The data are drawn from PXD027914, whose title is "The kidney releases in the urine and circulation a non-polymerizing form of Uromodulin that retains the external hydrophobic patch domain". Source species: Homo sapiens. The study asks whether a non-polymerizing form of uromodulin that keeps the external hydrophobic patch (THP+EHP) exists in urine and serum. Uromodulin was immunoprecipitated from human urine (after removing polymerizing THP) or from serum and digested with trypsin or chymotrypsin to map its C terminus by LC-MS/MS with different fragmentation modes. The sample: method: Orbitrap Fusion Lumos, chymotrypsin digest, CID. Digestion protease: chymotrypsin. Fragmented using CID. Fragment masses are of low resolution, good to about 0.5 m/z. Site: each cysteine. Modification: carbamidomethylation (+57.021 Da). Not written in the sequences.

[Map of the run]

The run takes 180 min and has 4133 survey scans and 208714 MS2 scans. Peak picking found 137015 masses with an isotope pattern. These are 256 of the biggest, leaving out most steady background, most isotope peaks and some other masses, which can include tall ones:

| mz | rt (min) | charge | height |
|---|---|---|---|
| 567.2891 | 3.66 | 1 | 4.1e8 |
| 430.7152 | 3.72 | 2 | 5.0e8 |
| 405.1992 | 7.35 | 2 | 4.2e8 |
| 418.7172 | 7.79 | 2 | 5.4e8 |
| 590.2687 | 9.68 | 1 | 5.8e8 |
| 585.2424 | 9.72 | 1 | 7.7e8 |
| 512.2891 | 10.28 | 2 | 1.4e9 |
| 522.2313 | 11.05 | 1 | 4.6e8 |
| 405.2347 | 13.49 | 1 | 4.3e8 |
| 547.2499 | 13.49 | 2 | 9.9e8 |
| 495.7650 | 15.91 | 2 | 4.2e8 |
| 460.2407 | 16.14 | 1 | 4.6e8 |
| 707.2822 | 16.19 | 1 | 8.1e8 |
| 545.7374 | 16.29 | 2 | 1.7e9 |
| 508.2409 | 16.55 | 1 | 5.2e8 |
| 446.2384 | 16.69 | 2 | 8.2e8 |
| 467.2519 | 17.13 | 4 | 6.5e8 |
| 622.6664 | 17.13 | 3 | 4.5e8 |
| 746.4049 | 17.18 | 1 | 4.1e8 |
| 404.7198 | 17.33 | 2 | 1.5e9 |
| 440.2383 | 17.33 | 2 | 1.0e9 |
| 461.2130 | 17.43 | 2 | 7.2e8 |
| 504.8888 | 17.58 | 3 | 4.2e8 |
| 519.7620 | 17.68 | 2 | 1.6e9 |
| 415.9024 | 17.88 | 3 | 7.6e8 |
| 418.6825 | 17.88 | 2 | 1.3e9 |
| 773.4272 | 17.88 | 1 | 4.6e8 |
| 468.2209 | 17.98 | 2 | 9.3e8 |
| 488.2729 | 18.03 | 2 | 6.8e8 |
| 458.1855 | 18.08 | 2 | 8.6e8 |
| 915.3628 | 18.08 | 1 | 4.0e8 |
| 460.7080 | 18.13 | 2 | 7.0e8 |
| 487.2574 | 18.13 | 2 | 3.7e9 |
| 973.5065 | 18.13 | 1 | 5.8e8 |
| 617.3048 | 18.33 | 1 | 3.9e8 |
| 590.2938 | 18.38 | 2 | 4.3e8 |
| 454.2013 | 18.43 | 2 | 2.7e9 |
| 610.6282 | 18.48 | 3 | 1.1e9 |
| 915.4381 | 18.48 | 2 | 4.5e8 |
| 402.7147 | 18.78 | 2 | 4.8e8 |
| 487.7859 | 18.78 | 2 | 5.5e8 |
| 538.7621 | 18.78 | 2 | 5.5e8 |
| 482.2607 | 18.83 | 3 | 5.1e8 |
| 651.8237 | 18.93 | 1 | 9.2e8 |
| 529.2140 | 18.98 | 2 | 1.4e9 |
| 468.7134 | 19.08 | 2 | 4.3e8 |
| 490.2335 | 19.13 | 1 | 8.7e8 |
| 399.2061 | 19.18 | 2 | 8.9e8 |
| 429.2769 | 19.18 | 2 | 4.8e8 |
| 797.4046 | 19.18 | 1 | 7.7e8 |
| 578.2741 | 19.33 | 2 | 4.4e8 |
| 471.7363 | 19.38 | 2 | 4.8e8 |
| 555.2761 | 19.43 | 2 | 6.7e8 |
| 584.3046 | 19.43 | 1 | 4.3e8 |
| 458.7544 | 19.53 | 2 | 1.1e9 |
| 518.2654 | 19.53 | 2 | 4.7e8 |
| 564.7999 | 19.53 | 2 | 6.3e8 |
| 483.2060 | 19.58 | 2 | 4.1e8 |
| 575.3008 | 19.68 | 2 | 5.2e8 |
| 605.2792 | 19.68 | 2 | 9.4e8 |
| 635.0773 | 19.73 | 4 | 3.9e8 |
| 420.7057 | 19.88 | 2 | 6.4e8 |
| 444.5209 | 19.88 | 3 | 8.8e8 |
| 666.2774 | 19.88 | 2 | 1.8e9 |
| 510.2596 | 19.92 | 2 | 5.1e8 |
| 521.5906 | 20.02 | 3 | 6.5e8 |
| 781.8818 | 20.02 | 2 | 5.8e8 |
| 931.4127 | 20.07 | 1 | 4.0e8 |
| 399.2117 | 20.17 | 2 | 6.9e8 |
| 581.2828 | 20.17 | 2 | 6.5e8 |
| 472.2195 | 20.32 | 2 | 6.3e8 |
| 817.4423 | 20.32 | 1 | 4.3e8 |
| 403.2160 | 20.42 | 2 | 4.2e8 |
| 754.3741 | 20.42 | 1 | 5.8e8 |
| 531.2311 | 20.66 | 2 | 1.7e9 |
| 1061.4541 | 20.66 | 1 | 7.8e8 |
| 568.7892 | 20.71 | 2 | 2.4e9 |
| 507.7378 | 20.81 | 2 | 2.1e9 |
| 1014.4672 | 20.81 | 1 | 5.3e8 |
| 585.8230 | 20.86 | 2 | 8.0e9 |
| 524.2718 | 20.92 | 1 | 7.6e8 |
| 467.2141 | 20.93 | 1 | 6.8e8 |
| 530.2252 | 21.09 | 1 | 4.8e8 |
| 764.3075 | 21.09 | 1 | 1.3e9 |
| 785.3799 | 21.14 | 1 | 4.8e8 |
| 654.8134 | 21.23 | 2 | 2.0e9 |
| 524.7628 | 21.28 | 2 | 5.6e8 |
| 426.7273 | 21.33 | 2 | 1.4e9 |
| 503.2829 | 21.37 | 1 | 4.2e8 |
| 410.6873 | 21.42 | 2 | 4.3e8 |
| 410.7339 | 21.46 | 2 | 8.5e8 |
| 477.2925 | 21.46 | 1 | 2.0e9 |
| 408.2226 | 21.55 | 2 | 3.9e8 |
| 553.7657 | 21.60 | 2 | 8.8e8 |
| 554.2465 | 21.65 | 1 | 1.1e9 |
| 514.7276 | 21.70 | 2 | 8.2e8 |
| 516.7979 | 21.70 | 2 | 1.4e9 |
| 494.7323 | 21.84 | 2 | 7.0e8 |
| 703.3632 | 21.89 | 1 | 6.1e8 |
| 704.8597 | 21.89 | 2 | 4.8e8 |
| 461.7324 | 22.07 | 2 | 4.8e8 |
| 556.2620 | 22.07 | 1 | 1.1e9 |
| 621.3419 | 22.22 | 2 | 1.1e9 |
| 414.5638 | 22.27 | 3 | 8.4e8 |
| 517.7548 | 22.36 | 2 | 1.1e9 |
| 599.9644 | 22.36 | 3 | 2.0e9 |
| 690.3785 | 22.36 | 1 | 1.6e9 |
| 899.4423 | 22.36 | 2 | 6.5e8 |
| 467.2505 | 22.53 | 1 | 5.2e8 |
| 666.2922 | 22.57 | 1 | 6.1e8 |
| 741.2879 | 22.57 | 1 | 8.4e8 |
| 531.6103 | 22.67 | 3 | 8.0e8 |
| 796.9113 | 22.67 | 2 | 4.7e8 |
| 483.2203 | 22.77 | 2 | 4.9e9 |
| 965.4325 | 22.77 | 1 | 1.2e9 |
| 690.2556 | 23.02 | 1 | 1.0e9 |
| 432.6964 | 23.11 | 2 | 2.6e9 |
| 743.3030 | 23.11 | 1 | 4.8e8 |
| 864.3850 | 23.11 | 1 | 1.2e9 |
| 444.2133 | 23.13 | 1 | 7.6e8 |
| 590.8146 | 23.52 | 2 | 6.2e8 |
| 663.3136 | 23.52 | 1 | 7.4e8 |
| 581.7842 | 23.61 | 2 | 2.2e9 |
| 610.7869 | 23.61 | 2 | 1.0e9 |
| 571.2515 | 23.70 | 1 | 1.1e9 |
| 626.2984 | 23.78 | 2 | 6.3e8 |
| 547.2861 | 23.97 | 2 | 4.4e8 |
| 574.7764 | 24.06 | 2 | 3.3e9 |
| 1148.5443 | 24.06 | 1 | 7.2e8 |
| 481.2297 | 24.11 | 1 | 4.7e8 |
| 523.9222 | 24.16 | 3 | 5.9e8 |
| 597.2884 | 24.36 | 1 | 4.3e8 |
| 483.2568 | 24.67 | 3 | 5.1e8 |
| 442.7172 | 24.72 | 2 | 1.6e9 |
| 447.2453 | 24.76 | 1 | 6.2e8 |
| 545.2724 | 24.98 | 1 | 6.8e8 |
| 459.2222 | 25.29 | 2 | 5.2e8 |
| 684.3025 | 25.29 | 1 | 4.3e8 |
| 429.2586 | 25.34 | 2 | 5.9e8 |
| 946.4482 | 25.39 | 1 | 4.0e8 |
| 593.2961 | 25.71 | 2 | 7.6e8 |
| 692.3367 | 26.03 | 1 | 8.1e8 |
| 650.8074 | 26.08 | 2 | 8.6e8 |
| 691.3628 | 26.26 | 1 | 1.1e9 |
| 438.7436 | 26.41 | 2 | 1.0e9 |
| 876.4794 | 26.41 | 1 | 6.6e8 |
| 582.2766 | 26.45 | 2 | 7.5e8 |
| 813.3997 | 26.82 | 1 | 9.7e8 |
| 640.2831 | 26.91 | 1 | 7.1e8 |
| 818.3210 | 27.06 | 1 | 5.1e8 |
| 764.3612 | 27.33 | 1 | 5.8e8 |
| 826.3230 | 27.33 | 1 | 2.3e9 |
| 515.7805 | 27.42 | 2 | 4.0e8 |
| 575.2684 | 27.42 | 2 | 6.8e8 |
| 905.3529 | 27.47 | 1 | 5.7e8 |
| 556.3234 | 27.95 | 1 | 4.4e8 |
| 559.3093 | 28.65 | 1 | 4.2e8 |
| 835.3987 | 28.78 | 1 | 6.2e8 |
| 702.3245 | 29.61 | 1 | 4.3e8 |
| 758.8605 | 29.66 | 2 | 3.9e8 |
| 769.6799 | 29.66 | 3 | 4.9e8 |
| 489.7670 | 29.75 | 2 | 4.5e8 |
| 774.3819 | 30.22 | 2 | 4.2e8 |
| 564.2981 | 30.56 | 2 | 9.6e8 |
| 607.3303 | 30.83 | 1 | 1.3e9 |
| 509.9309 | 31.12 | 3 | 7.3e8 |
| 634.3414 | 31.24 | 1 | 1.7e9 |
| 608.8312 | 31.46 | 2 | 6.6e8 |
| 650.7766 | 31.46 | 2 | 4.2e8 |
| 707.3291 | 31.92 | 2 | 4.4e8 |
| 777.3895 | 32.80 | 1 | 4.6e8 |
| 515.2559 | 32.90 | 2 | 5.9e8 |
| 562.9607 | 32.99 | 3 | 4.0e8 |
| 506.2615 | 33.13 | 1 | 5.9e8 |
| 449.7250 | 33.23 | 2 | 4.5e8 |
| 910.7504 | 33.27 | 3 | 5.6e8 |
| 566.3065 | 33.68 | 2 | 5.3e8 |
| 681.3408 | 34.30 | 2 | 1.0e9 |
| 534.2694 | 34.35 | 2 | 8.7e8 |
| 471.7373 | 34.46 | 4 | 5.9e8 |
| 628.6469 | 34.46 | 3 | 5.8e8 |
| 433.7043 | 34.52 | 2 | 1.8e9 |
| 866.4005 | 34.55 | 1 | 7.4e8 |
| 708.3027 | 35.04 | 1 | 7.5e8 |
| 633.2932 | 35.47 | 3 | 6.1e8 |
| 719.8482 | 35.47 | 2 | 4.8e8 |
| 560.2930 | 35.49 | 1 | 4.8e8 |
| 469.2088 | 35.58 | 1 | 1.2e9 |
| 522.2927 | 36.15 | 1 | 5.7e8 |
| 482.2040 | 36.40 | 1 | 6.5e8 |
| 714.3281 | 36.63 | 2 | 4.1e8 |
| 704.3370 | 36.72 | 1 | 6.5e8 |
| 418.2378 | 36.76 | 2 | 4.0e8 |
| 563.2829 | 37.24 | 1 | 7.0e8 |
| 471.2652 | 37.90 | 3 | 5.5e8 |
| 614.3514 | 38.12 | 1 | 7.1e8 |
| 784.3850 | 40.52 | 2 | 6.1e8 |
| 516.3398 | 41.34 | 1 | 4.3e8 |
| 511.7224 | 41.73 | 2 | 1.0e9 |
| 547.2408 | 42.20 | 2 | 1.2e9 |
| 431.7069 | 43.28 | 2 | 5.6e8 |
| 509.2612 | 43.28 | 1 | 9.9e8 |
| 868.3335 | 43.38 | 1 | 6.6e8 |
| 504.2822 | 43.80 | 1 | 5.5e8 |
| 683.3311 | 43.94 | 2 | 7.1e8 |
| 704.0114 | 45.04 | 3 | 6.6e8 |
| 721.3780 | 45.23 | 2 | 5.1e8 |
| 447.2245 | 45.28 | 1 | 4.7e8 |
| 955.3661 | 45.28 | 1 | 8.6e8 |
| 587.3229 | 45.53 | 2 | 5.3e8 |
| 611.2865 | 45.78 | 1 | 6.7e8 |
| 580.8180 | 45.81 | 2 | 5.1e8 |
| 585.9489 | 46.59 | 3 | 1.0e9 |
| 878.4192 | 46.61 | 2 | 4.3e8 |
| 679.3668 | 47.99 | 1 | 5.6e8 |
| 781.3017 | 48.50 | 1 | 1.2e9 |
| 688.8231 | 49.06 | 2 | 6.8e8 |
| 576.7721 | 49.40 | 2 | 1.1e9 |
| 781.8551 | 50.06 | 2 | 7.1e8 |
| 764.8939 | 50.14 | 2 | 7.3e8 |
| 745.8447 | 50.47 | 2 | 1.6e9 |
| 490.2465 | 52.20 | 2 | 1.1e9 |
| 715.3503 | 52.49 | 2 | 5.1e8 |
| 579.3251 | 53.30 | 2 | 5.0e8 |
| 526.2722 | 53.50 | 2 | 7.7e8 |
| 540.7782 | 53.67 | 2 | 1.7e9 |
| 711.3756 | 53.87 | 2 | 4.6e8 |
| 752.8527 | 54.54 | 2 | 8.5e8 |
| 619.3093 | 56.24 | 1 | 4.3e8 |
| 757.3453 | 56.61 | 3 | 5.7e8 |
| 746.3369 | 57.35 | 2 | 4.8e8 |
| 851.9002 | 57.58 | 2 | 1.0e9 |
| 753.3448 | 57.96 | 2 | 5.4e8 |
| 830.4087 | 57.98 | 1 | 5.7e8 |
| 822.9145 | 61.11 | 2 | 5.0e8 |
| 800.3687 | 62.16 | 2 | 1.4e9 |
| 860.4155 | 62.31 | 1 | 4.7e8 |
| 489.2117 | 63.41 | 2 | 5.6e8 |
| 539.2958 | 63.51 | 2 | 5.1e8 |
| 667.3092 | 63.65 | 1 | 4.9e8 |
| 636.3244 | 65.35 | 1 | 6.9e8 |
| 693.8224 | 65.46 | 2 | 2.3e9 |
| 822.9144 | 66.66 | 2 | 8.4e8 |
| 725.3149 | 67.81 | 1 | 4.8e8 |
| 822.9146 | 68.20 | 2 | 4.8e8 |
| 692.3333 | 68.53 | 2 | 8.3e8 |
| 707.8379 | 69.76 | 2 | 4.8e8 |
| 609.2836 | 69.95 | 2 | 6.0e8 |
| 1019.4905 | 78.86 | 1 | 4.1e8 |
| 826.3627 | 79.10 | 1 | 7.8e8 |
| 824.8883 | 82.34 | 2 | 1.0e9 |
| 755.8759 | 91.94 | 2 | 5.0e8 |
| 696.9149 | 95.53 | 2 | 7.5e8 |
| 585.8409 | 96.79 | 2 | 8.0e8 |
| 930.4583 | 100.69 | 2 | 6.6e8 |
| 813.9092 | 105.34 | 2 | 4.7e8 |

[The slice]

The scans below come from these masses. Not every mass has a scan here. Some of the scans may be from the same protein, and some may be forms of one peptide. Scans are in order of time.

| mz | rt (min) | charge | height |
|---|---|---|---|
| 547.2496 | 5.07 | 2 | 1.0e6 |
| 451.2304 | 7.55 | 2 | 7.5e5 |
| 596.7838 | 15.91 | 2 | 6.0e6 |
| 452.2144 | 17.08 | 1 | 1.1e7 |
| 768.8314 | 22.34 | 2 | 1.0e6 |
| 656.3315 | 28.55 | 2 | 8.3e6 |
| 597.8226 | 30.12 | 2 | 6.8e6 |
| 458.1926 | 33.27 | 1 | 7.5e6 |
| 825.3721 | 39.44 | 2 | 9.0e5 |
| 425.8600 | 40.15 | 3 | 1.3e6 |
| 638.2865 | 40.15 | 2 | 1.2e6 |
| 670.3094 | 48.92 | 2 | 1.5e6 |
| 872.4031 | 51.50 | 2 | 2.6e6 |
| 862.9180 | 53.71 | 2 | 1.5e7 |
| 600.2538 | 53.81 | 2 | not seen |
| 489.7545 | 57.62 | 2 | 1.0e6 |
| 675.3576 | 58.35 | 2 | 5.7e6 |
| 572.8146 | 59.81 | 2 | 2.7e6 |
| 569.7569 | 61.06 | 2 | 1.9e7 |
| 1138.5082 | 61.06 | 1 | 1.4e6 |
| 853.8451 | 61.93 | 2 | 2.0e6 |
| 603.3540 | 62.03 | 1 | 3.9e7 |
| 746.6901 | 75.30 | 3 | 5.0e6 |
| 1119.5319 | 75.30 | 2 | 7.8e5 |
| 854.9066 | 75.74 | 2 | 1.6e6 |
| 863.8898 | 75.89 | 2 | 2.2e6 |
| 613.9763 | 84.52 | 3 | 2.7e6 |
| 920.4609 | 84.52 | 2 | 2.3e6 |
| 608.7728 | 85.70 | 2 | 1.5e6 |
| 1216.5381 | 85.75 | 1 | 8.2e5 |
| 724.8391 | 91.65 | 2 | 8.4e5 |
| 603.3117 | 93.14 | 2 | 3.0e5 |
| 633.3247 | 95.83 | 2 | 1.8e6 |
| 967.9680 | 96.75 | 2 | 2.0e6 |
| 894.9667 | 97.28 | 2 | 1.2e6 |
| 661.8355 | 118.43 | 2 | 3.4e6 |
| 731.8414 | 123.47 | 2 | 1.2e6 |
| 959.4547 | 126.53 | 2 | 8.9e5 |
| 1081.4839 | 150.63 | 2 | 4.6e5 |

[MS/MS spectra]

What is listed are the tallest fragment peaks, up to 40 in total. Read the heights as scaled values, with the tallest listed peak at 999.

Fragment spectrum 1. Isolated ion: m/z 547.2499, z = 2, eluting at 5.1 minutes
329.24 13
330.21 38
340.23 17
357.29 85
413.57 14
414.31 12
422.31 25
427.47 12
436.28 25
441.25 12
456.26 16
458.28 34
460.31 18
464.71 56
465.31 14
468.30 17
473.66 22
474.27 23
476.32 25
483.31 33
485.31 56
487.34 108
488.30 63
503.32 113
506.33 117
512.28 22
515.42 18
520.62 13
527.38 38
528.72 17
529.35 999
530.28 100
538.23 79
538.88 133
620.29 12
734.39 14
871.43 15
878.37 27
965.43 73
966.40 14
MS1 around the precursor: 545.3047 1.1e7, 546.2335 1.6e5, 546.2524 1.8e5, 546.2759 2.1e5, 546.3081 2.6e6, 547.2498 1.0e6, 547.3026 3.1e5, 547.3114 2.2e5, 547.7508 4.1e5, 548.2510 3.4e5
Peaks accounted for: y8 at 878.37, y9 at 965.43, y9^2 at 483.31, p-18^2 at 538.23, y9+i at 966.40
Suggested sequence: KSSSTENHGF (prob. 99%)

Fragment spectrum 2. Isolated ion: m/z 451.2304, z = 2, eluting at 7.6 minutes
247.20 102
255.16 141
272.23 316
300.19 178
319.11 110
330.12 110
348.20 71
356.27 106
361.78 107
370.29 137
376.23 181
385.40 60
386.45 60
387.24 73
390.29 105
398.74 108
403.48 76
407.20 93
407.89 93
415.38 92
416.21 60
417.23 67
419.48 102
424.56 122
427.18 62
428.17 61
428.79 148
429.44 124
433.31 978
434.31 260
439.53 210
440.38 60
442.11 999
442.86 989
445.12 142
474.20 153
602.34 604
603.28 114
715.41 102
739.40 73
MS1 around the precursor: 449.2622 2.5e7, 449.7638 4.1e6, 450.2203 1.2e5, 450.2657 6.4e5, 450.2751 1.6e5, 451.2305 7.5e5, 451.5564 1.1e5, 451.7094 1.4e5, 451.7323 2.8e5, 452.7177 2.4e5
Peaks accounted for: y4 at 387.24, y5 at 474.20, y6 at 602.34, y7 at 715.41, b6 at 739.40, a2 at 272.23, y3 or b2 at 300.19, p-18^2 at 442.11, y6+i at 603.28
Suggested sequence: WLKSSHGS (prob. 99%)

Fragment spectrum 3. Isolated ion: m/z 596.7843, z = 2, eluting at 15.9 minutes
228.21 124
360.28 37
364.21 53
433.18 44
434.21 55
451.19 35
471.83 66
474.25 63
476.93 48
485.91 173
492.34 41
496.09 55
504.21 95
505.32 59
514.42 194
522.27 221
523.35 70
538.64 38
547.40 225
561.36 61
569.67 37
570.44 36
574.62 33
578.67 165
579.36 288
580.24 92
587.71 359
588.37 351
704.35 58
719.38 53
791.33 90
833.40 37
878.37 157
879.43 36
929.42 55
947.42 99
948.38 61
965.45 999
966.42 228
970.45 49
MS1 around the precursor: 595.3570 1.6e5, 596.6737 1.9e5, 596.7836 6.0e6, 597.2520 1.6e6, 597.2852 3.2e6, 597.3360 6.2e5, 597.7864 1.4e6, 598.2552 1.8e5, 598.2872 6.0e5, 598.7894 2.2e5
Peaks accounted for: y3 at 360.28, y4 at 474.25, y6 at 704.35, y7 at 791.33, y8 at 878.37, y9 at 965.45, y10^2 at 547.40, b2 at 228.21, b7 at 719.38, b8 at 833.40, b9 at 970.45, b9^2 at 485.91, b10^2 at 514.42, y9-18 at 947.42, p-18^2 at 587.71, y8+i at 879.43, y9+i at 966.42
Suggested sequence: VKSSSTENHGF (prob. 99%)

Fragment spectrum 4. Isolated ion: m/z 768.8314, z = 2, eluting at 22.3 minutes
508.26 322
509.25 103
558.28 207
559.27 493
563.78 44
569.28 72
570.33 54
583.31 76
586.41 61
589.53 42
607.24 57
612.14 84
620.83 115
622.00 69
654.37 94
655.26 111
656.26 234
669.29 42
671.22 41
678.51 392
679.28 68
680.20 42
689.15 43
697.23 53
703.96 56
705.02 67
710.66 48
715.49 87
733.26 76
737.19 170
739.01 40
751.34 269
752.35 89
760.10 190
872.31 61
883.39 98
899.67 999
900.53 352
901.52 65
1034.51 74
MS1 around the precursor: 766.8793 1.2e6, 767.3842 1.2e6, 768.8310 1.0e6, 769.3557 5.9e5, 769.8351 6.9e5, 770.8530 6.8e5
Peaks accounted for: y5 at 671.22, y7 at 883.39, b5 at 654.37, b6 at 751.34, b10^2 at 620.83, b11^2 at 678.51, b6-18 at 733.26, p-18^2 at 760.10, b6+i at 752.35
Suggested sequence: HLEHHPN(+0.98)CTLDY (prob. 90%)

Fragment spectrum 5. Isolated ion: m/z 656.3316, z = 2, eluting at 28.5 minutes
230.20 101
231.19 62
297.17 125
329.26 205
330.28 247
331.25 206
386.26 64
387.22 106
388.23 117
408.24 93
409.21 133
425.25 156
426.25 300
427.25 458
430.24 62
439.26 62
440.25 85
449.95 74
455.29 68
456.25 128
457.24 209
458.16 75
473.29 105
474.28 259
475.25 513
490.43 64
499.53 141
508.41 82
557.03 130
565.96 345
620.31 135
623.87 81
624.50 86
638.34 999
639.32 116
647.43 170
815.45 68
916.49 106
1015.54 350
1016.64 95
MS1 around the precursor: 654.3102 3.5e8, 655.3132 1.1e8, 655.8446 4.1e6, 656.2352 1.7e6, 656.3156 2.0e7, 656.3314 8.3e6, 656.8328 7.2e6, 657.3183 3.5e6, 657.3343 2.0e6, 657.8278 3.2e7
Peaks accounted for: y2 at 297.17, b8 at 815.45, b8^2 at 408.24, b9 at 916.49, b10 at 1015.54, b10^2 at 508.41, b11^2 at 565.96, b4-17 at 425.25, p-18^2 at 647.43, b10+i at 1016.64
Suggested sequence: TIRATTGNTVN(+0.98)Y (prob. 80%); none of these (prob. 20%)

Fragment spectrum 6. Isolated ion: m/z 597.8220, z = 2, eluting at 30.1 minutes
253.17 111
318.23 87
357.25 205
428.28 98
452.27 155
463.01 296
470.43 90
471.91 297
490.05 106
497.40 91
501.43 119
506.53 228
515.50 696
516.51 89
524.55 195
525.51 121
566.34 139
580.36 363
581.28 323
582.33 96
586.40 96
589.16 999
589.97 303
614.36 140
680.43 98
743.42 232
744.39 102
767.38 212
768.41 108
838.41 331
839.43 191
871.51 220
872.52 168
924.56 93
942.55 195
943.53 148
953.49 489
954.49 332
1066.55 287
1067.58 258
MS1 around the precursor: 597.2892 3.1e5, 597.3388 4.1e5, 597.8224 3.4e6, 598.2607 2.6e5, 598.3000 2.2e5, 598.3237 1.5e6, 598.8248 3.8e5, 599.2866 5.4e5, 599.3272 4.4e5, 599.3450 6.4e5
Peaks accounted for: y2 at 253.17, y4 at 452.27, y5 at 581.28, y6 at 680.43, y7 at 767.38, y8 at 838.41, y9 at 953.49, y10 at 1066.55, b3 at 357.25, b4 at 428.28, b6 at 614.36, b7 at 743.42, b8 at 871.51, b9 at 942.55, b9^2 at 471.91, b9-18 at 924.56, a6 at 586.40, b10^2 or b5 at 515.50, p-18^2 at 589.16, y5+i at 582.33, b7+i at 744.39, y7+i at 768.41, y8+i at 839.43, b9+i at 943.53, y9+i at 954.49
Suggested sequence: KIDASVEKASF (prob. 99%)

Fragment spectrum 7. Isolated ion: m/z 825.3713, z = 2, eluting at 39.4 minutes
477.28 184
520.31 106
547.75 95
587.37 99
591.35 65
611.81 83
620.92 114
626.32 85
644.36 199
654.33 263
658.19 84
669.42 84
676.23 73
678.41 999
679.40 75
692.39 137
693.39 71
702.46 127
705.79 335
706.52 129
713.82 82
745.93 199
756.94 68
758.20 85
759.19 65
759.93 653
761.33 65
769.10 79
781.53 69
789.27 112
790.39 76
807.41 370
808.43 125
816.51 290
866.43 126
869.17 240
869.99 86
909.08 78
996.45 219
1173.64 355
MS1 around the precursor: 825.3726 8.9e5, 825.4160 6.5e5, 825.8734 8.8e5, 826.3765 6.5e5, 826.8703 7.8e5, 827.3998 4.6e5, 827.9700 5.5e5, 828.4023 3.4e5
Relative to scan 4, this peptide measures about 113.08 Da heavier. The peaks in common include scan 4's b5, b10^2 and b11^2. Shifted by that mass: scan 4's y7 to 996.45 (y8 here).
Peaks accounted for: y8 at 996.45, y12^2 at 756.94, b5 at 654.33, b7 at 866.43, b10^2 at 620.92, b11^2 at 678.41, b12^2 at 759.93, a5 at 626.32, p-18^2 at 816.51
Suggested sequence: HLEHHPN(+0.98)CTLDYL (prob. 98%)

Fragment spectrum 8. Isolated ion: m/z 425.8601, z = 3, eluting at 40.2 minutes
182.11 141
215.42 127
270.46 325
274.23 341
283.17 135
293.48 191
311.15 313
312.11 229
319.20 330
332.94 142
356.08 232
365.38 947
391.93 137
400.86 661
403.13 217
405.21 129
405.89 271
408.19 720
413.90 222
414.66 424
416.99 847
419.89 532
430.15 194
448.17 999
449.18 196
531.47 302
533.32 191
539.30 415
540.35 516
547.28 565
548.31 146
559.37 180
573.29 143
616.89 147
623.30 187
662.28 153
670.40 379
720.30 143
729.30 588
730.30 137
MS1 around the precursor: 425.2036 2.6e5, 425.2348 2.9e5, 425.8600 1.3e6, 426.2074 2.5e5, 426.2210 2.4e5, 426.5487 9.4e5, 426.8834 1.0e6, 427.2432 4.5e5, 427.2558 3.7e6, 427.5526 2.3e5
Peaks accounted for: y2 at 319.20, y3 at 448.17, y4 at 547.28, y4^2 at 274.23, y5 at 662.28, y6^2 at 405.21, y8^2 at 531.47, b6 at 729.30, b6^2 at 365.38, b7^2 at 414.66, y3-18 at 430.15, p-18^3 at 419.89, y4+i at 548.31, b6+i at 730.30
Suggested sequence: TIHDFDVEYH (prob. 99%)

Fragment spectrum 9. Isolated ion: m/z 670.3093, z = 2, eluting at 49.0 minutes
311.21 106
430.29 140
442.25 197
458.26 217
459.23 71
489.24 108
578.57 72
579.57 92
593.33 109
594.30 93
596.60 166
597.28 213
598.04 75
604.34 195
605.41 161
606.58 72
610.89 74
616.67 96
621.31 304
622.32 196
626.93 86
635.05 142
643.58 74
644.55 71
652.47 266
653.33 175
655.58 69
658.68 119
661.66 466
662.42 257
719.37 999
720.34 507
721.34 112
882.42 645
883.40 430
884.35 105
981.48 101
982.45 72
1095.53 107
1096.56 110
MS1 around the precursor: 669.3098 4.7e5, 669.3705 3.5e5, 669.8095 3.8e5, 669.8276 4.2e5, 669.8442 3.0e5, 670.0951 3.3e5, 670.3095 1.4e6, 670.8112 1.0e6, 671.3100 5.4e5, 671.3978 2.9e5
Peaks accounted for: y5 at 622.32, y6 at 719.37, y7 at 882.42, y8 at 981.48, y9 at 1095.53, b4 at 458.26, b5 at 621.31, a4 at 430.29, a5 at 593.33, b5-17 or y5-18 at 604.34, p-18^2 at 661.66, b4+i at 459.23, y6+i at 720.34, y7+i at 883.40, y8+i at 982.45
Suggested sequence: FPNVYPGERTC (prob. 99%)

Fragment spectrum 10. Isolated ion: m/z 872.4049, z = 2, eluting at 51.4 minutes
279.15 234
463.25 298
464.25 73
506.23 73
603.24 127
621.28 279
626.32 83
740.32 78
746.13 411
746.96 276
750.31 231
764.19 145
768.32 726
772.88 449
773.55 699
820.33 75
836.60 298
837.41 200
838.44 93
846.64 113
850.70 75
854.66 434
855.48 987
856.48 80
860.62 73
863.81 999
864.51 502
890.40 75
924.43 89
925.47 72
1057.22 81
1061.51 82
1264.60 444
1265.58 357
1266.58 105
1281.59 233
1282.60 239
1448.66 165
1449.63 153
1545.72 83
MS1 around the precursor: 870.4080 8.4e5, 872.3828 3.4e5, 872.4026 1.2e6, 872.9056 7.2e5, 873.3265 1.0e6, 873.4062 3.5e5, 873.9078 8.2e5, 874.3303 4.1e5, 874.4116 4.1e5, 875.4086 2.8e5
Peaks accounted for: y4 at 463.25, y5 at 626.32, y6 at 740.32, y8 at 924.43, y9 at 1061.51, y14^2 at 772.88, b12 at 1281.59, b9-17 at 890.40, b12-17 at 1264.60, b14-17 at 1448.66, b15-17 at 1545.72, y2 or b3-18 at 279.15, p-18^2 at 863.81, y4+i at 464.25, b12-17+i at 1265.58, b14-17+i at 1449.63
Suggested sequence: QAPSGEIHSPNYPSPY (prob. 99%)

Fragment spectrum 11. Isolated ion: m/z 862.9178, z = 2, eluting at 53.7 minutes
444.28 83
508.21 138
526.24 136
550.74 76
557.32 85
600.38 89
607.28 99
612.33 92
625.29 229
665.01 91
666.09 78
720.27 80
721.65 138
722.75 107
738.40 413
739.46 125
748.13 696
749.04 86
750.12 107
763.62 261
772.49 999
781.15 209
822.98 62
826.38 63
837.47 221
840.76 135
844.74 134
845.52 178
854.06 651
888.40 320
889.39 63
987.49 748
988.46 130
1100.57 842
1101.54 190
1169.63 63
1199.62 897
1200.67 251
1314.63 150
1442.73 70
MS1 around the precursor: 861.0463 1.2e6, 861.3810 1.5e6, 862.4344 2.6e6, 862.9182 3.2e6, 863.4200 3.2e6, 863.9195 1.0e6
Peaks accounted for: y4 at 526.24, y5 at 625.29, y6 at 738.40, y7 at 837.47, b7 at 888.40, b8 at 987.49, b9 at 1100.57, b9^2 at 550.74, b10 at 1199.62, b10^2 at 600.38, b11 at 1314.63, b12 at 1442.73, b13^2 at 772.49, y4-18 at 508.21, y5-18 at 607.28, p-18^2 at 854.06, y6+i at 739.46, b7+i at 889.39, b8+i at 988.46, b9+i at 1101.54, b10+i at 1200.67
Suggested sequence: RQTCENVVIVN(+0.98)QTY (prob. 98%)

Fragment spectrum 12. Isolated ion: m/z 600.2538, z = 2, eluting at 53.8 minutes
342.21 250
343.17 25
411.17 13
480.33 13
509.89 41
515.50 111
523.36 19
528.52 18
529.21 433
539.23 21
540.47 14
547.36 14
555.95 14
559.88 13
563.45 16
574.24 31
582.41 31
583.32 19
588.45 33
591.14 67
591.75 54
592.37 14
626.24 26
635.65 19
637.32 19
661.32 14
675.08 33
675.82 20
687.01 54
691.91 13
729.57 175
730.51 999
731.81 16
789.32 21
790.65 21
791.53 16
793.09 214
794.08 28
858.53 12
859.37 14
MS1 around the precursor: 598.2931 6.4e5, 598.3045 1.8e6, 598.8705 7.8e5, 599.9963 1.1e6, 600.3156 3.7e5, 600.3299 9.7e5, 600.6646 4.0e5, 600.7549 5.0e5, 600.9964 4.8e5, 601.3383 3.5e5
Peaks accounted for: y6 at 539.23, y7 at 626.24, b6 at 574.24, b9 at 789.32, p-18^2 at 591.14
Suggested sequence: GCGGELSGATGSF (prob. 45%); none of these (prob. 55%)

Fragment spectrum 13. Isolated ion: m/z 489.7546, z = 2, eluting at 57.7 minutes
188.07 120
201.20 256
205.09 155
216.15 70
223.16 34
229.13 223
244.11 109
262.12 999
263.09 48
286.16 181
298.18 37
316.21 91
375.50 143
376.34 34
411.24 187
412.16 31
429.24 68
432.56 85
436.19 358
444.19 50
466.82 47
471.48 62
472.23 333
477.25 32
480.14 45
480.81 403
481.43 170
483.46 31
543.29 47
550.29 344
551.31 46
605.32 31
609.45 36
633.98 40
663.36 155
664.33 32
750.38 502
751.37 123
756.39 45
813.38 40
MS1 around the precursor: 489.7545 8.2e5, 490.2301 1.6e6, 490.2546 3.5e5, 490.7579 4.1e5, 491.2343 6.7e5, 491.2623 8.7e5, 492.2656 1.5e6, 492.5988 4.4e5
Peaks accounted for: y2 at 223.16, y4 at 436.19, y5 at 550.29, y6 at 663.36, y7 at 750.38, y8^2 at 432.56, b2 at 229.13, b3 at 316.21, b4 at 429.24, b5 at 543.29, b7 at 756.39, b8 at 813.38, y2-18 at 205.09, b3-18 at 298.18, b4-18 at 411.24, a2 at 201.20, p-18^2 at 480.81, b4-18+i at 412.16, y5+i at 551.31, y6+i at 664.33, y7+i at 751.37
Suggested sequence: DLSINGRGF (prob. 99%)

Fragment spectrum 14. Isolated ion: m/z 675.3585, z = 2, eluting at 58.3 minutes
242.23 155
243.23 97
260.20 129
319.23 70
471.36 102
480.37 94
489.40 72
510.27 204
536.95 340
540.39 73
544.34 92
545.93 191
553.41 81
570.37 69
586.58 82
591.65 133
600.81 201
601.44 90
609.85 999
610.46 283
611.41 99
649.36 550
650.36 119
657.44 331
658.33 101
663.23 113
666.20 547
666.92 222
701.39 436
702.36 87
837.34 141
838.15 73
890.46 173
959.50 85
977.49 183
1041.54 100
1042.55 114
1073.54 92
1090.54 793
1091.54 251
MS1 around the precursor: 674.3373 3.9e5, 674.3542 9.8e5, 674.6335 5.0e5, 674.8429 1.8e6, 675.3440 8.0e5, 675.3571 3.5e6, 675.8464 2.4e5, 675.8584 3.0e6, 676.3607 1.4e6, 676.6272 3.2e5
Peaks accounted for: y2 at 260.20, y7 at 701.39, y10 at 1073.54, b5 at 649.36, b8 at 890.46, b9 at 977.49, b9^2 at 489.40, b10 at 1090.54, b10^2 at 545.93, b11^2 at 609.85, y2-18 at 242.23, b9-18 at 959.50, p-18^2 at 666.20, b5+i at 650.36, y7+i at 702.36, b10+i at 1091.54
Suggested sequence: YIRTDPGSSIQL (prob. 99%)

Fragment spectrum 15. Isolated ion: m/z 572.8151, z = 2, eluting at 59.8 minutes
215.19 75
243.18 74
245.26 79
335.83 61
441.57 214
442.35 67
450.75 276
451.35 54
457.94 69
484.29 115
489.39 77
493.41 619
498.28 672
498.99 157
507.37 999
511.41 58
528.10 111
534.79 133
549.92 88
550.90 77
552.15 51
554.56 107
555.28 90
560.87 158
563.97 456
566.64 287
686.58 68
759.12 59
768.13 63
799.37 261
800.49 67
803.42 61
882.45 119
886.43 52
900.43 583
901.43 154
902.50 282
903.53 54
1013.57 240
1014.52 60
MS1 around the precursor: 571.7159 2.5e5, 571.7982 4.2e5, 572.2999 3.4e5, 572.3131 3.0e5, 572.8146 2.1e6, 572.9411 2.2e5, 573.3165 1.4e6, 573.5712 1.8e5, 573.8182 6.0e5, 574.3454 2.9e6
Peaks accounted for: y2 at 245.26, y7 at 803.42, y8 at 902.50, b2 at 243.18, b4 at 498.28, b7 at 799.37, b8 at 900.43, b8^2 at 450.75, b9 at 1013.57, b8-18 at 882.45, a2 at 215.19, b9^2 or y9-18^2 at 507.37, p-18^2 at 563.97, b7+i at 800.49, b8+i at 901.43, y8+i at 903.53
Suggested sequence: IEVRDGETLL (prob. 99%)

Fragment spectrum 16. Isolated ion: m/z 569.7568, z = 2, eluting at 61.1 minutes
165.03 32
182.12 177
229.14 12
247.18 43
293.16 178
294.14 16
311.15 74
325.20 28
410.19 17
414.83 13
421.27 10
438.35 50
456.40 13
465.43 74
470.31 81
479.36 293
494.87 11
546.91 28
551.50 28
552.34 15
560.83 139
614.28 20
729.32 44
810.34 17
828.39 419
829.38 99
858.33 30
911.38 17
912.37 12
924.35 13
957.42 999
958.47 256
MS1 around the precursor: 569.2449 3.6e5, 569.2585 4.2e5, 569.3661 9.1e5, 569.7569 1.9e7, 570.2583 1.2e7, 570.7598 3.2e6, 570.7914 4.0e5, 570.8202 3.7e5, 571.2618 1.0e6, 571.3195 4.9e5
Compared with scan 8, this peptide measures about 137.06 Da lighter. The peaks in common include scan 8's b6. Shifted by that mass: scan 8's y2 to 182.12 (y1 here), y3 to 311.15 (y2 here), y4 to 410.19 (y3 here).
Peaks accounted for: y1 at 182.12, y2 at 311.15, y3 at 410.19, b5 at 614.28, b6 at 729.32, b7 at 828.39, b8 at 957.42, b8^2 at 479.36, y1-17 at 165.03, y2-18 at 293.16, b7-18 at 810.34, b8-18^2 at 470.31, p-18^2 at 560.83, b7+i at 829.38, b8+i at 958.47
Suggested sequence: TIHDFDVEY (prob. 99%)

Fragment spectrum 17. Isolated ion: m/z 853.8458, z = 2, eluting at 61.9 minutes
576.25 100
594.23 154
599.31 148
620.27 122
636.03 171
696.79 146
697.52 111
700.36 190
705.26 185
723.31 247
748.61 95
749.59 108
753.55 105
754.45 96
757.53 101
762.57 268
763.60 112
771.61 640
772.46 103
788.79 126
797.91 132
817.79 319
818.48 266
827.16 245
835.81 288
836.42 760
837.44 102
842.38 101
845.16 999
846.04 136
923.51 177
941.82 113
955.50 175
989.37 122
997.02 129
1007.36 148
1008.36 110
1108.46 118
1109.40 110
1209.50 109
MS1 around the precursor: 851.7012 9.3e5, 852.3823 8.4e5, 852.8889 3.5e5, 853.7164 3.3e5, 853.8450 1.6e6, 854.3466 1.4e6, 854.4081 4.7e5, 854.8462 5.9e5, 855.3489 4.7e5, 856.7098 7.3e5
Peaks accounted for: y6 at 599.31, y7 at 700.36, b11 at 1007.36, b12 at 1108.46, b13 at 1209.50, b11-18 at 989.37, p-18^2 at 845.16, b11+i at 1008.36
Suggested sequence: DGSSTGCGGN(+0.98)LTTSSGTF (prob. 30%); none of these (prob. 70%)

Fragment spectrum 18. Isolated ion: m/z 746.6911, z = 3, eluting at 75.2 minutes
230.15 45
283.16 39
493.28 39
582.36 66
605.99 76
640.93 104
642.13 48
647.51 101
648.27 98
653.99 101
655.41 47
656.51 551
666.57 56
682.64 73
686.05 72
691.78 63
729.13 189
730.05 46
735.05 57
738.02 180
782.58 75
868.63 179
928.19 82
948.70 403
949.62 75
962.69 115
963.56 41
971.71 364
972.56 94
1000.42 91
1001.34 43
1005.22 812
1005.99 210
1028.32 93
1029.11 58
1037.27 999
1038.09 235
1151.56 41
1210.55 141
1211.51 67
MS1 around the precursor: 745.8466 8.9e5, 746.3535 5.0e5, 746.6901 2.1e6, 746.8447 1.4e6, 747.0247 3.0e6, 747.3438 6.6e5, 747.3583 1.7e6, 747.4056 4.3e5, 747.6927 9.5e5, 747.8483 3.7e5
Peaks accounted for: y12^2 at 653.99, y14^2 at 782.58, y16^2 at 868.63, y17^2 at 948.70, y18^2 at 1005.22, b2 at 230.15, b17^2 at 928.19, b18^2 at 971.71, b19^2 at 1037.27, b19^3 at 691.78, b18-18^2 at 962.69
Suggested sequence: TQLCGDEKPPLIRSSGDSMF (prob. 99%)

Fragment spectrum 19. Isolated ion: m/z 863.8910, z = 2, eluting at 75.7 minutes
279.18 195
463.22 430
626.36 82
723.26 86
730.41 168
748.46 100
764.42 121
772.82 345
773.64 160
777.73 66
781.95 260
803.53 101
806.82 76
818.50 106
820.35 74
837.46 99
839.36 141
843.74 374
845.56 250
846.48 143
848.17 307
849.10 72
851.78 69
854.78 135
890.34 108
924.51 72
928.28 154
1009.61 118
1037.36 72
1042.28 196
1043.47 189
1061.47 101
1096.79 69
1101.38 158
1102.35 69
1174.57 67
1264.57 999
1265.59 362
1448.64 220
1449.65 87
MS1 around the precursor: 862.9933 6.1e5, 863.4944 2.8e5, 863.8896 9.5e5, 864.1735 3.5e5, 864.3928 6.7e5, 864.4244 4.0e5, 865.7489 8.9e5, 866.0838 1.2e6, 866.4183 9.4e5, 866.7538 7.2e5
Relative to scan 10, the neutral mass is about 17.03 Da lighter. Recurring here: scan 10's y4, y5, y8, y9 and y14^2. Moved by the same mass: scan 10's b12 to 1264.57.
Peaks accounted for: y2 at 279.18, y4 at 463.22, y5 at 626.36, y7 at 837.46, y8 at 924.51, y9 at 1061.47, y10 at 1174.57, y14^2 at 772.82, b9 at 890.34, b11 at 1101.38, b12 at 1264.57, b14 at 1448.64, y6-17 at 723.26, y7-17 at 820.35, p-18^2 at 854.78, b11+i at 1102.35, b12+i at 1265.59, b14+i at 1449.65
Suggested sequence: (-17.03)-QAPSGEIHSPNYPSPY (prob. 99%)

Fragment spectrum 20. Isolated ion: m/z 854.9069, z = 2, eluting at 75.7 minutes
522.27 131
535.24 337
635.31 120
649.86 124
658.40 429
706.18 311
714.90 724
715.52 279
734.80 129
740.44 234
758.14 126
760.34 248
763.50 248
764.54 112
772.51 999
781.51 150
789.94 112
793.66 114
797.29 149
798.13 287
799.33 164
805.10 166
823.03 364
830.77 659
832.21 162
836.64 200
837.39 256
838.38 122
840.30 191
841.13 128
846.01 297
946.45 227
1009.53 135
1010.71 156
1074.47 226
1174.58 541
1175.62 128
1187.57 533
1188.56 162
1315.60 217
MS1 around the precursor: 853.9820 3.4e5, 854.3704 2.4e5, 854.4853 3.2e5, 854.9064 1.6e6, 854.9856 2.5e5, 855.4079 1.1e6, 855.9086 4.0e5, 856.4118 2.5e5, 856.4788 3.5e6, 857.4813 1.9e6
Peaks accounted for: y4 at 522.27, y5 at 635.31, y6 at 763.50, y10 at 1174.58, y13^2 at 781.51, b4 at 535.24, b6 at 760.34, b8 at 946.45, b9 at 1074.47, b10 at 1187.57, b11 at 1315.60, b11^2 at 658.40, b12^2 at 714.90, b13^2 or y13-18^2 at 772.51, p-18^2 at 846.01, y6+i at 764.54, y10+i at 1175.62, b10+i at 1188.56
Suggested sequence: M(+15.99)MKQPQGEQIQIN(+0.98)F (prob. 65%); MM(+15.99)KQPQGEQIQIN(+0.98)F (prob. 30%)
These differ only in where the modification sits.

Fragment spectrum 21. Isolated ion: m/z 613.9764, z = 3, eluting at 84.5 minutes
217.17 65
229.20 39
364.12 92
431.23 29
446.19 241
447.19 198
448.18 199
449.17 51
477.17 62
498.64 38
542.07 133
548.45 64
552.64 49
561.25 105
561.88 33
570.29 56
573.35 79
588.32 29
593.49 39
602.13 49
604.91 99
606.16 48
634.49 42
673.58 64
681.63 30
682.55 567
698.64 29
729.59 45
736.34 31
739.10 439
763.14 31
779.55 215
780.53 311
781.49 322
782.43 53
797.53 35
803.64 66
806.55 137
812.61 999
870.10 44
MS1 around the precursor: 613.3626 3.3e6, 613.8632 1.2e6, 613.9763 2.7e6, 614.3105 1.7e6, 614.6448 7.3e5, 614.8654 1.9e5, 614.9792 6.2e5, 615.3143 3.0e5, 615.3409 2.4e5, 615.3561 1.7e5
Peaks accounted for: y2 at 229.20, y5 at 573.35, y6 at 736.34, y10^2 at 561.25, y12^2 at 682.55, y13^2 at 739.10, y14^2 at 812.61, y14^3 at 542.07, y15^2 at 870.10, b2 at 217.17, b3 at 364.12, b4 at 477.17, b5 at 606.16, b11^2 at 634.49, b13^2 at 763.14, b14^2 at 806.55, b5-18 at 588.32
Suggested sequence: TDFLEIRDGGYEKSPL (prob. 99%)

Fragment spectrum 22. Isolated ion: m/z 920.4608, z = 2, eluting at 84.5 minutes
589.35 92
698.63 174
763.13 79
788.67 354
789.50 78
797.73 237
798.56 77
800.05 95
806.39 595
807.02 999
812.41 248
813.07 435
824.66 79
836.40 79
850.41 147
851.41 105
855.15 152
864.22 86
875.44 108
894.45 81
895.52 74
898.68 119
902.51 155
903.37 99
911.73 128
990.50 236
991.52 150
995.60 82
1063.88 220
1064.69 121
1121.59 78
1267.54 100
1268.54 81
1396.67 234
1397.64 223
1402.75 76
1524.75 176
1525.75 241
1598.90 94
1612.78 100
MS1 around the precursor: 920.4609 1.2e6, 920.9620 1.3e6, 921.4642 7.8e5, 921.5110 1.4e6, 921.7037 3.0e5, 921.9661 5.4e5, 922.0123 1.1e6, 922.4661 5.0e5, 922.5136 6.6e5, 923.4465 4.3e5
Same neutral mass as scan 21, in a different charge state and at about the same time. The peaks in common include that scan's b13^2, b14^2 and y14^2.
Peaks accounted for: y8 at 850.41, y10 at 1121.59, y14^2 at 812.41, b7 at 875.44, b8 at 990.50, b11 at 1267.54, b12 at 1396.67, b13 at 1524.75, b13^2 at 763.13, b14^2 at 806.39, b15^2 at 855.15, p-18^2 at 911.73, b8+i at 991.52, b11+i at 1268.54, b12+i at 1397.64
Suggested sequence: TDFLEIRDGGYEKSPL (prob. 99%)

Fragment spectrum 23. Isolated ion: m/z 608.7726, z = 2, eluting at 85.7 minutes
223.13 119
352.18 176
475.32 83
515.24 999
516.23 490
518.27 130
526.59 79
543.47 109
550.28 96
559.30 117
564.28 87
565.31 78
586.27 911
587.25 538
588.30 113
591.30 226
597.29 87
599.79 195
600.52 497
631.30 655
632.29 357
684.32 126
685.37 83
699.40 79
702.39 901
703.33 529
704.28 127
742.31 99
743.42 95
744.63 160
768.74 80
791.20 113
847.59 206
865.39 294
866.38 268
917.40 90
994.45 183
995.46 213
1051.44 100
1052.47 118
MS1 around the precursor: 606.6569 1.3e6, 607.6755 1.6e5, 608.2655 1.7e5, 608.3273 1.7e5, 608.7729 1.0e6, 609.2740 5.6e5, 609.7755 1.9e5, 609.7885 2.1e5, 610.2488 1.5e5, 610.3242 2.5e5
Peaks accounted for: y2 at 223.13, y3 at 352.18, y4 at 515.24, y5 at 586.27, y6 at 699.40, b5 at 518.27, b6 at 631.30, b7 at 702.39, b8 at 865.39, b9 at 994.45, b10 at 1051.44, b7-18 at 684.32, p-18^2 at 599.79, b6+i at 632.29, b7+i at 703.33
Suggested sequence: VTDSDLAYEGF (prob. 99%)

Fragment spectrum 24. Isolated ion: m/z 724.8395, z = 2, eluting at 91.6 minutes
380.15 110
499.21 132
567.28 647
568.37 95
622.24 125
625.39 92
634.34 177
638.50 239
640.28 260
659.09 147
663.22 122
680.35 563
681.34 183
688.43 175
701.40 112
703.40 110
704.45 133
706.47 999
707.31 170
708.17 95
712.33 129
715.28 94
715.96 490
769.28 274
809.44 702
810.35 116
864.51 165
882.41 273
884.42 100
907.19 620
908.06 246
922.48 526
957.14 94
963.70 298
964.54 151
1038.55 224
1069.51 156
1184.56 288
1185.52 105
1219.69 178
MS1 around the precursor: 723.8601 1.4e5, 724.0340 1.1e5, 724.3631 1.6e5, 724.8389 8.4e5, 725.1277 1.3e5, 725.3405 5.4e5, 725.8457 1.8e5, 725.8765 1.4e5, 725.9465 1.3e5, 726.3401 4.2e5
Peaks accounted for: y5 at 567.28, y6 at 680.35, y7 at 809.44, y8 at 922.48, y9 at 1069.51, y10 at 1184.56, b3 at 380.15, b5 at 640.28, b6 at 769.28, b7 at 882.41, b8 at 1038.55, b5-18 at 622.24, b7-18 at 864.51, a4 at 499.21, b11^2 or y11-18^2 at 634.34, p-18^2 at 715.96, y5+i at 568.37, y6+i at 681.34, y7+i at 810.35, y10+i at 1185.52
Suggested sequence: YTDFLEIRDGGY (prob. 99%)

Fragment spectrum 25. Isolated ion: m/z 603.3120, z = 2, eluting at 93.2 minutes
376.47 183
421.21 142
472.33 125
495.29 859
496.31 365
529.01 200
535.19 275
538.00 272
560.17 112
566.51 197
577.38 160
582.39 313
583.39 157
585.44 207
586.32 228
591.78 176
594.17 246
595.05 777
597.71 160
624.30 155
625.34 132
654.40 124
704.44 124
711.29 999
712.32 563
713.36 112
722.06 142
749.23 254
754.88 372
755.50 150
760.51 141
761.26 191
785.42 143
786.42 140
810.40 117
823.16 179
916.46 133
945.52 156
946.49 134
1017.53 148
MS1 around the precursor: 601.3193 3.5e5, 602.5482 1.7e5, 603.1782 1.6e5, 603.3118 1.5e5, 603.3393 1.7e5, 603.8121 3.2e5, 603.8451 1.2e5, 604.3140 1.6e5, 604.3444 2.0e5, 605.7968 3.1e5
Peaks accounted for: y6 at 624.30, y7 at 711.29, y8 at 810.40, b5 at 495.29, b6 at 582.39, p-18^2 at 594.17, b5+i at 496.31, b6+i at 583.39, y7+i at 712.32
Suggested sequence: ANPIVSSGNSLF (prob. 60%); none of these (prob. 40%)

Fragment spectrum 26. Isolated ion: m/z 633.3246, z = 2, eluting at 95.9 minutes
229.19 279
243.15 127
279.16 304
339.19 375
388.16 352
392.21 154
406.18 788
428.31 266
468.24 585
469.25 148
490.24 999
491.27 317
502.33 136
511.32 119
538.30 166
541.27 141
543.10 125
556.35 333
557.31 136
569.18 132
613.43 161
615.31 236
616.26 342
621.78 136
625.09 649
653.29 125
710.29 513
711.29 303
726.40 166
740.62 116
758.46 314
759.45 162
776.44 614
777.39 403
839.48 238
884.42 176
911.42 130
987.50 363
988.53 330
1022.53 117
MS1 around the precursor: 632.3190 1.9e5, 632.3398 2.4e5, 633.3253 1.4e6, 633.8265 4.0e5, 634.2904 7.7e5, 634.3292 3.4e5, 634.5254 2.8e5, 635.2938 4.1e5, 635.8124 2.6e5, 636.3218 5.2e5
Peaks accounted for: y2 at 279.16, y4 at 490.24, y5 at 653.29, y6 at 710.29, b5 at 556.35, b6 at 613.43, b7 at 776.44, b9 at 987.50, y9-17 at 1022.53, b5-18 at 538.30, b7-18 at 758.46, y4+i at 491.27, b5+i at 557.31, y6+i at 711.29, b7-18+i at 759.45
Suggested sequence: ILESIGYPNPY (prob. 90%)

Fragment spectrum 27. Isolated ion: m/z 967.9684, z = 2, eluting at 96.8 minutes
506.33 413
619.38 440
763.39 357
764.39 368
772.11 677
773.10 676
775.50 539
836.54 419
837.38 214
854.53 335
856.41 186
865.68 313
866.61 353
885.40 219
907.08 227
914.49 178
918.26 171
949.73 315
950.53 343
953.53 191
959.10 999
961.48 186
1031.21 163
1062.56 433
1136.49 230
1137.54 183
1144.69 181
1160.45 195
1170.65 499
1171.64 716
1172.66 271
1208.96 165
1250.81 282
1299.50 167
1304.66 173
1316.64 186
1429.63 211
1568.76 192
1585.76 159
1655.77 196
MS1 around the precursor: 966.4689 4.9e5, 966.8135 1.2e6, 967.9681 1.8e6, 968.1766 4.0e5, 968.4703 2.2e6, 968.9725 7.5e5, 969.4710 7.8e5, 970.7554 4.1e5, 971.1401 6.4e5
Peaks accounted for: y4 at 506.33, y5 at 619.38, y7 at 775.50, y9 at 961.48, y10 at 1062.56, y12 at 1304.66, y16^2 at 854.53, b11 at 1160.45, b13 at 1316.64, b14 at 1429.63, b15 at 1585.76, b17^2 at 885.40, b8-17 at 856.41, b13-17 at 1299.50, b15-17 at 1568.76, b16-17 at 1655.77, p-18^2 at 959.10
Suggested sequence: QVACGDELTGEGVIRSPF (prob. 99%)

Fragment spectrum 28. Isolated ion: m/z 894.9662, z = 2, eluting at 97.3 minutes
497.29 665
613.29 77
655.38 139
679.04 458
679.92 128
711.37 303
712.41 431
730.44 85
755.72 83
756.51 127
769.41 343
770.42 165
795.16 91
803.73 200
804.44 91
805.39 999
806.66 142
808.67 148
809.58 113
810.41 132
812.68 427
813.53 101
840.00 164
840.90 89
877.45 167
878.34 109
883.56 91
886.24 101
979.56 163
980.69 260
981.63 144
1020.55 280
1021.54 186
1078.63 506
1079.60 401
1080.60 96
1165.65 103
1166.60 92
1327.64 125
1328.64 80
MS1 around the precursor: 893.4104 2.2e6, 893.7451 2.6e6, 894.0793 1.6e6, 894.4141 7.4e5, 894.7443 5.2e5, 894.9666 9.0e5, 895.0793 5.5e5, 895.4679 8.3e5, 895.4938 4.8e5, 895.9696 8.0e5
Peaks accounted for: y7 at 711.37, y8 at 810.41, y10 at 1020.55, b6 at 655.38, b7 at 769.41, b9 at 979.56, b10 at 1078.63, b11 at 1165.65, b14^2 at 712.41, b16^2 at 812.68, p-18^2 at 886.24, b7+i at 770.42, y10+i at 1021.54, b10+i at 1079.60, b11+i at 1166.60
Suggested sequence: GREQLANPIVSSGNSLF (prob. 99%)

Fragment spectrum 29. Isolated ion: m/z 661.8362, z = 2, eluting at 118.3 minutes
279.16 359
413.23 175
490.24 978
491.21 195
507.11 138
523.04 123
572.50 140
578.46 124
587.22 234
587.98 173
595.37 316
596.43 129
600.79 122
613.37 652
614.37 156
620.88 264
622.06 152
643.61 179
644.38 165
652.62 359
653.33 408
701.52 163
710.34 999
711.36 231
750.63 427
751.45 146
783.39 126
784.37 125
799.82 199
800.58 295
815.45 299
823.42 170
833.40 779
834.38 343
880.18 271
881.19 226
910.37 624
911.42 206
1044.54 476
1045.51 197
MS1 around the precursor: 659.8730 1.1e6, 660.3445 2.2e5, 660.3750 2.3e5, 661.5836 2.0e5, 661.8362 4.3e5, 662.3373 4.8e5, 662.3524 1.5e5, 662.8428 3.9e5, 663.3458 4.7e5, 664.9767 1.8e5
Relative to scan 26, the neutral mass is about 57.02 Da heavier. Shared peaks include that scan's y2, y4 and y6. Shifted by that mass: scan 26's b5 to 613.37 (b6 here), b7 to 833.40 (b8 here), b9 to 1044.54 (b10 here).
Peaks accounted for: y2 at 279.16, y4 at 490.24, y6 at 710.34, y7 at 823.42, y8 at 910.37, b4 at 413.23, b6 at 613.37, b8 at 833.40, b10 at 1044.54, b6-18 at 595.37, b8-18 at 815.45, p-18^2 at 652.62, y4+i at 491.21, b6-18+i at 596.43, b6+i at 614.37, y6+i at 711.36, b8+i at 834.38, y8+i at 911.42, b10+i at 1045.51
Suggested sequence: GILESIGYPNPY (prob. 99%)

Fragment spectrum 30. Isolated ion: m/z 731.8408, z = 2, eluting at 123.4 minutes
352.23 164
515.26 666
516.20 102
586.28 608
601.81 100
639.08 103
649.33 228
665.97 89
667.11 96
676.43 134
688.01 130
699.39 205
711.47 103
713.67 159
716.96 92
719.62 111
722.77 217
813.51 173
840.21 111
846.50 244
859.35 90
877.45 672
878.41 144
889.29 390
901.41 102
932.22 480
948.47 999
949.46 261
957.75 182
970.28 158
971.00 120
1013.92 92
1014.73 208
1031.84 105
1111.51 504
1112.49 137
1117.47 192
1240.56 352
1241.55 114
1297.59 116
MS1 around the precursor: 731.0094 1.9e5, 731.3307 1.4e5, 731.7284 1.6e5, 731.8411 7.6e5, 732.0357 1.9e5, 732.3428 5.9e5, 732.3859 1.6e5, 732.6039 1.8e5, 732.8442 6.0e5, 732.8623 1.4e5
Against scan 23, this peptide measures about 246.14 Da heavier. Recurring here: that scan's y3, y4, y5 and y6. Moved by the same mass: that scan's b6 to 877.45 (b8 here), b7 to 948.47 (b9 here), b8 to 1111.51 (b10 here), b9 to 1240.56 (b11 here), b10 to 1297.59 (b12 here).
Peaks accounted for: y3 at 352.23, y4 at 515.26, y5 at 586.28, y6 at 699.39, y8 at 901.41, y10 at 1117.47, b6 at 649.33, b8 at 877.45, b9 at 948.47, b10 at 1111.51, b11 at 1240.56, b12 at 1297.59, b8-18 at 859.35, p-18^2 at 722.77, y4+i at 516.20, b8+i at 878.41, b9+i at 949.46, b10+i at 1112.49, b11+i at 1241.55
Suggested sequence: VFVTDSDLAYEGF (prob. 99%)

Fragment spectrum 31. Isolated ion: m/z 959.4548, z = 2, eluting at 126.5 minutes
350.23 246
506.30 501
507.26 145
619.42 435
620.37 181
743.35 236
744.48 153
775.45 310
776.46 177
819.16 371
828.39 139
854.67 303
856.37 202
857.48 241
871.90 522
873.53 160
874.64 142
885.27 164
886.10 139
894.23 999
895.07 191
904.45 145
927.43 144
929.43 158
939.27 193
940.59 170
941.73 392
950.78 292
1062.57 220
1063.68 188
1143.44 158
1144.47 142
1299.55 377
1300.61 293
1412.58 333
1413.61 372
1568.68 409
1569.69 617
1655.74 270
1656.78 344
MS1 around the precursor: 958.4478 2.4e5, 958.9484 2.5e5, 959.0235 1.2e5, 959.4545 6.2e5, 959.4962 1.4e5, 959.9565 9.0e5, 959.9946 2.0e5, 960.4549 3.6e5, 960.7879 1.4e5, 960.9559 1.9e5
Relative to scan 27, the neutral mass is about 17.03 Da lighter. The peaks in common include scan 27's y4, y5, y7, y10 and y16^2. Moved by the same mass: that scan's b11 to 1143.44, b13 to 1299.55, b14 to 1412.58, b15 to 1568.68.
Peaks accounted for: y3 at 350.23, y4 at 506.30, y5 at 619.42, y7 at 775.45, y8 at 904.45, y10 at 1062.57, y15^2 at 819.16, y16^2 at 854.67, b7 at 743.35, b8 at 856.37, b11 at 1143.44, b13 at 1299.55, b14 at 1412.58, b15 at 1568.68, b16 at 1655.74, a8 at 828.39, a9 at 929.43, p-18^2 at 950.78, y4+i at 507.26, y5+i at 620.37, y7+i at 776.46, y10+i at 1063.68, b11+i at 1144.47, b13+i at 1300.61, b16+i at 1656.78
Suggested sequence: (-17.03)-QVACGDELTGEGVIRSPF (prob. 99%)

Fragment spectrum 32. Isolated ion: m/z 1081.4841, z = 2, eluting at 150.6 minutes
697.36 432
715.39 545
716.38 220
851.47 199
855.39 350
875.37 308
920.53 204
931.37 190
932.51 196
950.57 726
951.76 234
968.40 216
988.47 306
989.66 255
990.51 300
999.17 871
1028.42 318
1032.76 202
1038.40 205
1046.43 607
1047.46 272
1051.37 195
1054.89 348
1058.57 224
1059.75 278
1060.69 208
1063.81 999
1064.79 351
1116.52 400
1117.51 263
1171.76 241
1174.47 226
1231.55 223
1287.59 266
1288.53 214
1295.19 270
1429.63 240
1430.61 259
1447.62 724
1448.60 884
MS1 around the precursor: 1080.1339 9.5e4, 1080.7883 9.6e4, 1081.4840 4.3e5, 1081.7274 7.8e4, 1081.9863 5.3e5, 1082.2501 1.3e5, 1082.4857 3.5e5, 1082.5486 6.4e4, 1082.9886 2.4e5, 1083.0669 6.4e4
Peaks accounted for: y8 at 931.37, y9 at 1046.43, y10 at 1174.47, y11 at 1287.59, y12 at 1447.62, b8 at 715.39, b9 at 875.37, b10 at 988.47, b11 at 1116.52, b12 at 1231.55, y12-18 at 1429.63, y12-17 at 1430.61, b8-18 at 697.36, b8+i at 716.38, y9+i at 1047.46, b11+i at 1117.51, y11+i at 1288.53
Suggested sequence: EAISAATACLQDYTDDLGTF (prob. 90%)

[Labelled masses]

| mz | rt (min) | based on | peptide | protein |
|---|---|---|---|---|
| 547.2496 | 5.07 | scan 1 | KSSSTENHGF | CUBN |
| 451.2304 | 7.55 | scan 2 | WLKSSHGS | CUBN |
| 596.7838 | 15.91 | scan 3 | VKSSSTENHGF | CUBN |
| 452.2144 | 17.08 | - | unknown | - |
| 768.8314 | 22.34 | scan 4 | HLEHHPN(+0.98)CTLDY | CUBN |
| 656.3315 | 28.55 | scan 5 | TIRATTGNTVN(+0.98)Y (uncertain) | CUBN, if the peptide is right |
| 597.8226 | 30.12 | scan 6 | KIDASVEKASF | CUBN |
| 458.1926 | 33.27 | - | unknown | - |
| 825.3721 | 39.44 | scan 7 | HLEHHPN(+0.98)CTLDYL | CUBN |
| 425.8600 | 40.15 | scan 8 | TIHDFDVEYH | CUBN |
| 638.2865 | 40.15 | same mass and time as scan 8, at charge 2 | TIHDFDVEYH | CUBN |
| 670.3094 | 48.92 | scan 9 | FPNVYPGERTC | CUBN |
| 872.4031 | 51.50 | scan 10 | QAPSGEIHSPNYPSPY | CUBN |
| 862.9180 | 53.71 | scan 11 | RQTCENVVIVN(+0.98)QTY | CUBN |
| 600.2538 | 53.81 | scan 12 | GCGGELSGATGSF (only a guess) | CUBN, if the peptide is right |
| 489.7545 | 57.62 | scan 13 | DLSINGRGF | CUBN |
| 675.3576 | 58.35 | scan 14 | YIRTDPGSSIQL | CUBN |
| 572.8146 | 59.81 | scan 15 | IEVRDGETLL | CUBN |
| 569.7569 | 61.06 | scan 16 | TIHDFDVEY | CUBN |
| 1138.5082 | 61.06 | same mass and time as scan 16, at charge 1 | TIHDFDVEY | CUBN |
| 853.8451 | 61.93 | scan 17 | DGSSTGCGGN(+0.98)LTTSSGTF (only a guess) | CUBN, if the peptide is right |
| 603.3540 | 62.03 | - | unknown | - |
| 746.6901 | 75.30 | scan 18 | TQLCGDEKPPLIRSSGDSMF | CUBN |
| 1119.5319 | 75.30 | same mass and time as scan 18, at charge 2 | TQLCGDEKPPLIRSSGDSMF | CUBN |
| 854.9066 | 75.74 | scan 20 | M(+15.99)MKQPQGEQIQIN(+0.98)F (site uncertain) | CUBN |
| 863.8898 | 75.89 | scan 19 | (-17.03)-QAPSGEIHSPNYPSPY | CUBN |
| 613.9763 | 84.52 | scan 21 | TDFLEIRDGGYEKSPL | CUBN |
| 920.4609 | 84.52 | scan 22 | TDFLEIRDGGYEKSPL | CUBN |
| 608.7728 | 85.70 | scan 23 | VTDSDLAYEGF | CUBN |
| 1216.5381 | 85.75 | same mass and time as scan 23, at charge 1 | VTDSDLAYEGF | CUBN |
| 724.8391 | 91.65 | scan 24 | YTDFLEIRDGGY | CUBN |
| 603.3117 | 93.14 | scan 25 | ANPIVSSGNSLF (uncertain) | CUBN, if the peptide is right |
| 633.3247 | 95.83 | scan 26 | ILESIGYPNPY | CUBN |
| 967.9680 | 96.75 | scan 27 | QVACGDELTGEGVIRSPF | CUBN |
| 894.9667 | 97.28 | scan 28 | GREQLANPIVSSGNSLF | CUBN |
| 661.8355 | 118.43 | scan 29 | GILESIGYPNPY | CUBN |
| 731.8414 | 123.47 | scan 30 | VFVTDSDLAYEGF | CUBN |
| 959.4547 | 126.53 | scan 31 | (-17.03)-QVACGDELTGEGVIRSPF | CUBN |
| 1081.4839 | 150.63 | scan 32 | EAISAATACLQDYTDDLGTF | CUBN |

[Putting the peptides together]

- Scans 1, 2, 3, 4, 6, 7, 8, 9, 10, 11, 13, 14, 15, 16, 18, 19, 20, 21, 22, 23, 24, 26, 27, 28, 29, 30, 31 and 32: 25 peptides of Cubilin (CUBN, O60494). These scans cover residues 737-750, 766-775, 799-809, 814-842, 911-921, 1023-1035, 1040-1059, 1103-1119, 1194-1201, 1211-1223, 1237-1256, 1275-1300, 1420-1441, 1491-1499, 1515-1530 and 1582-1598 of its 3623 residues. Scans 5, 12, 17 and 25 may belong here too.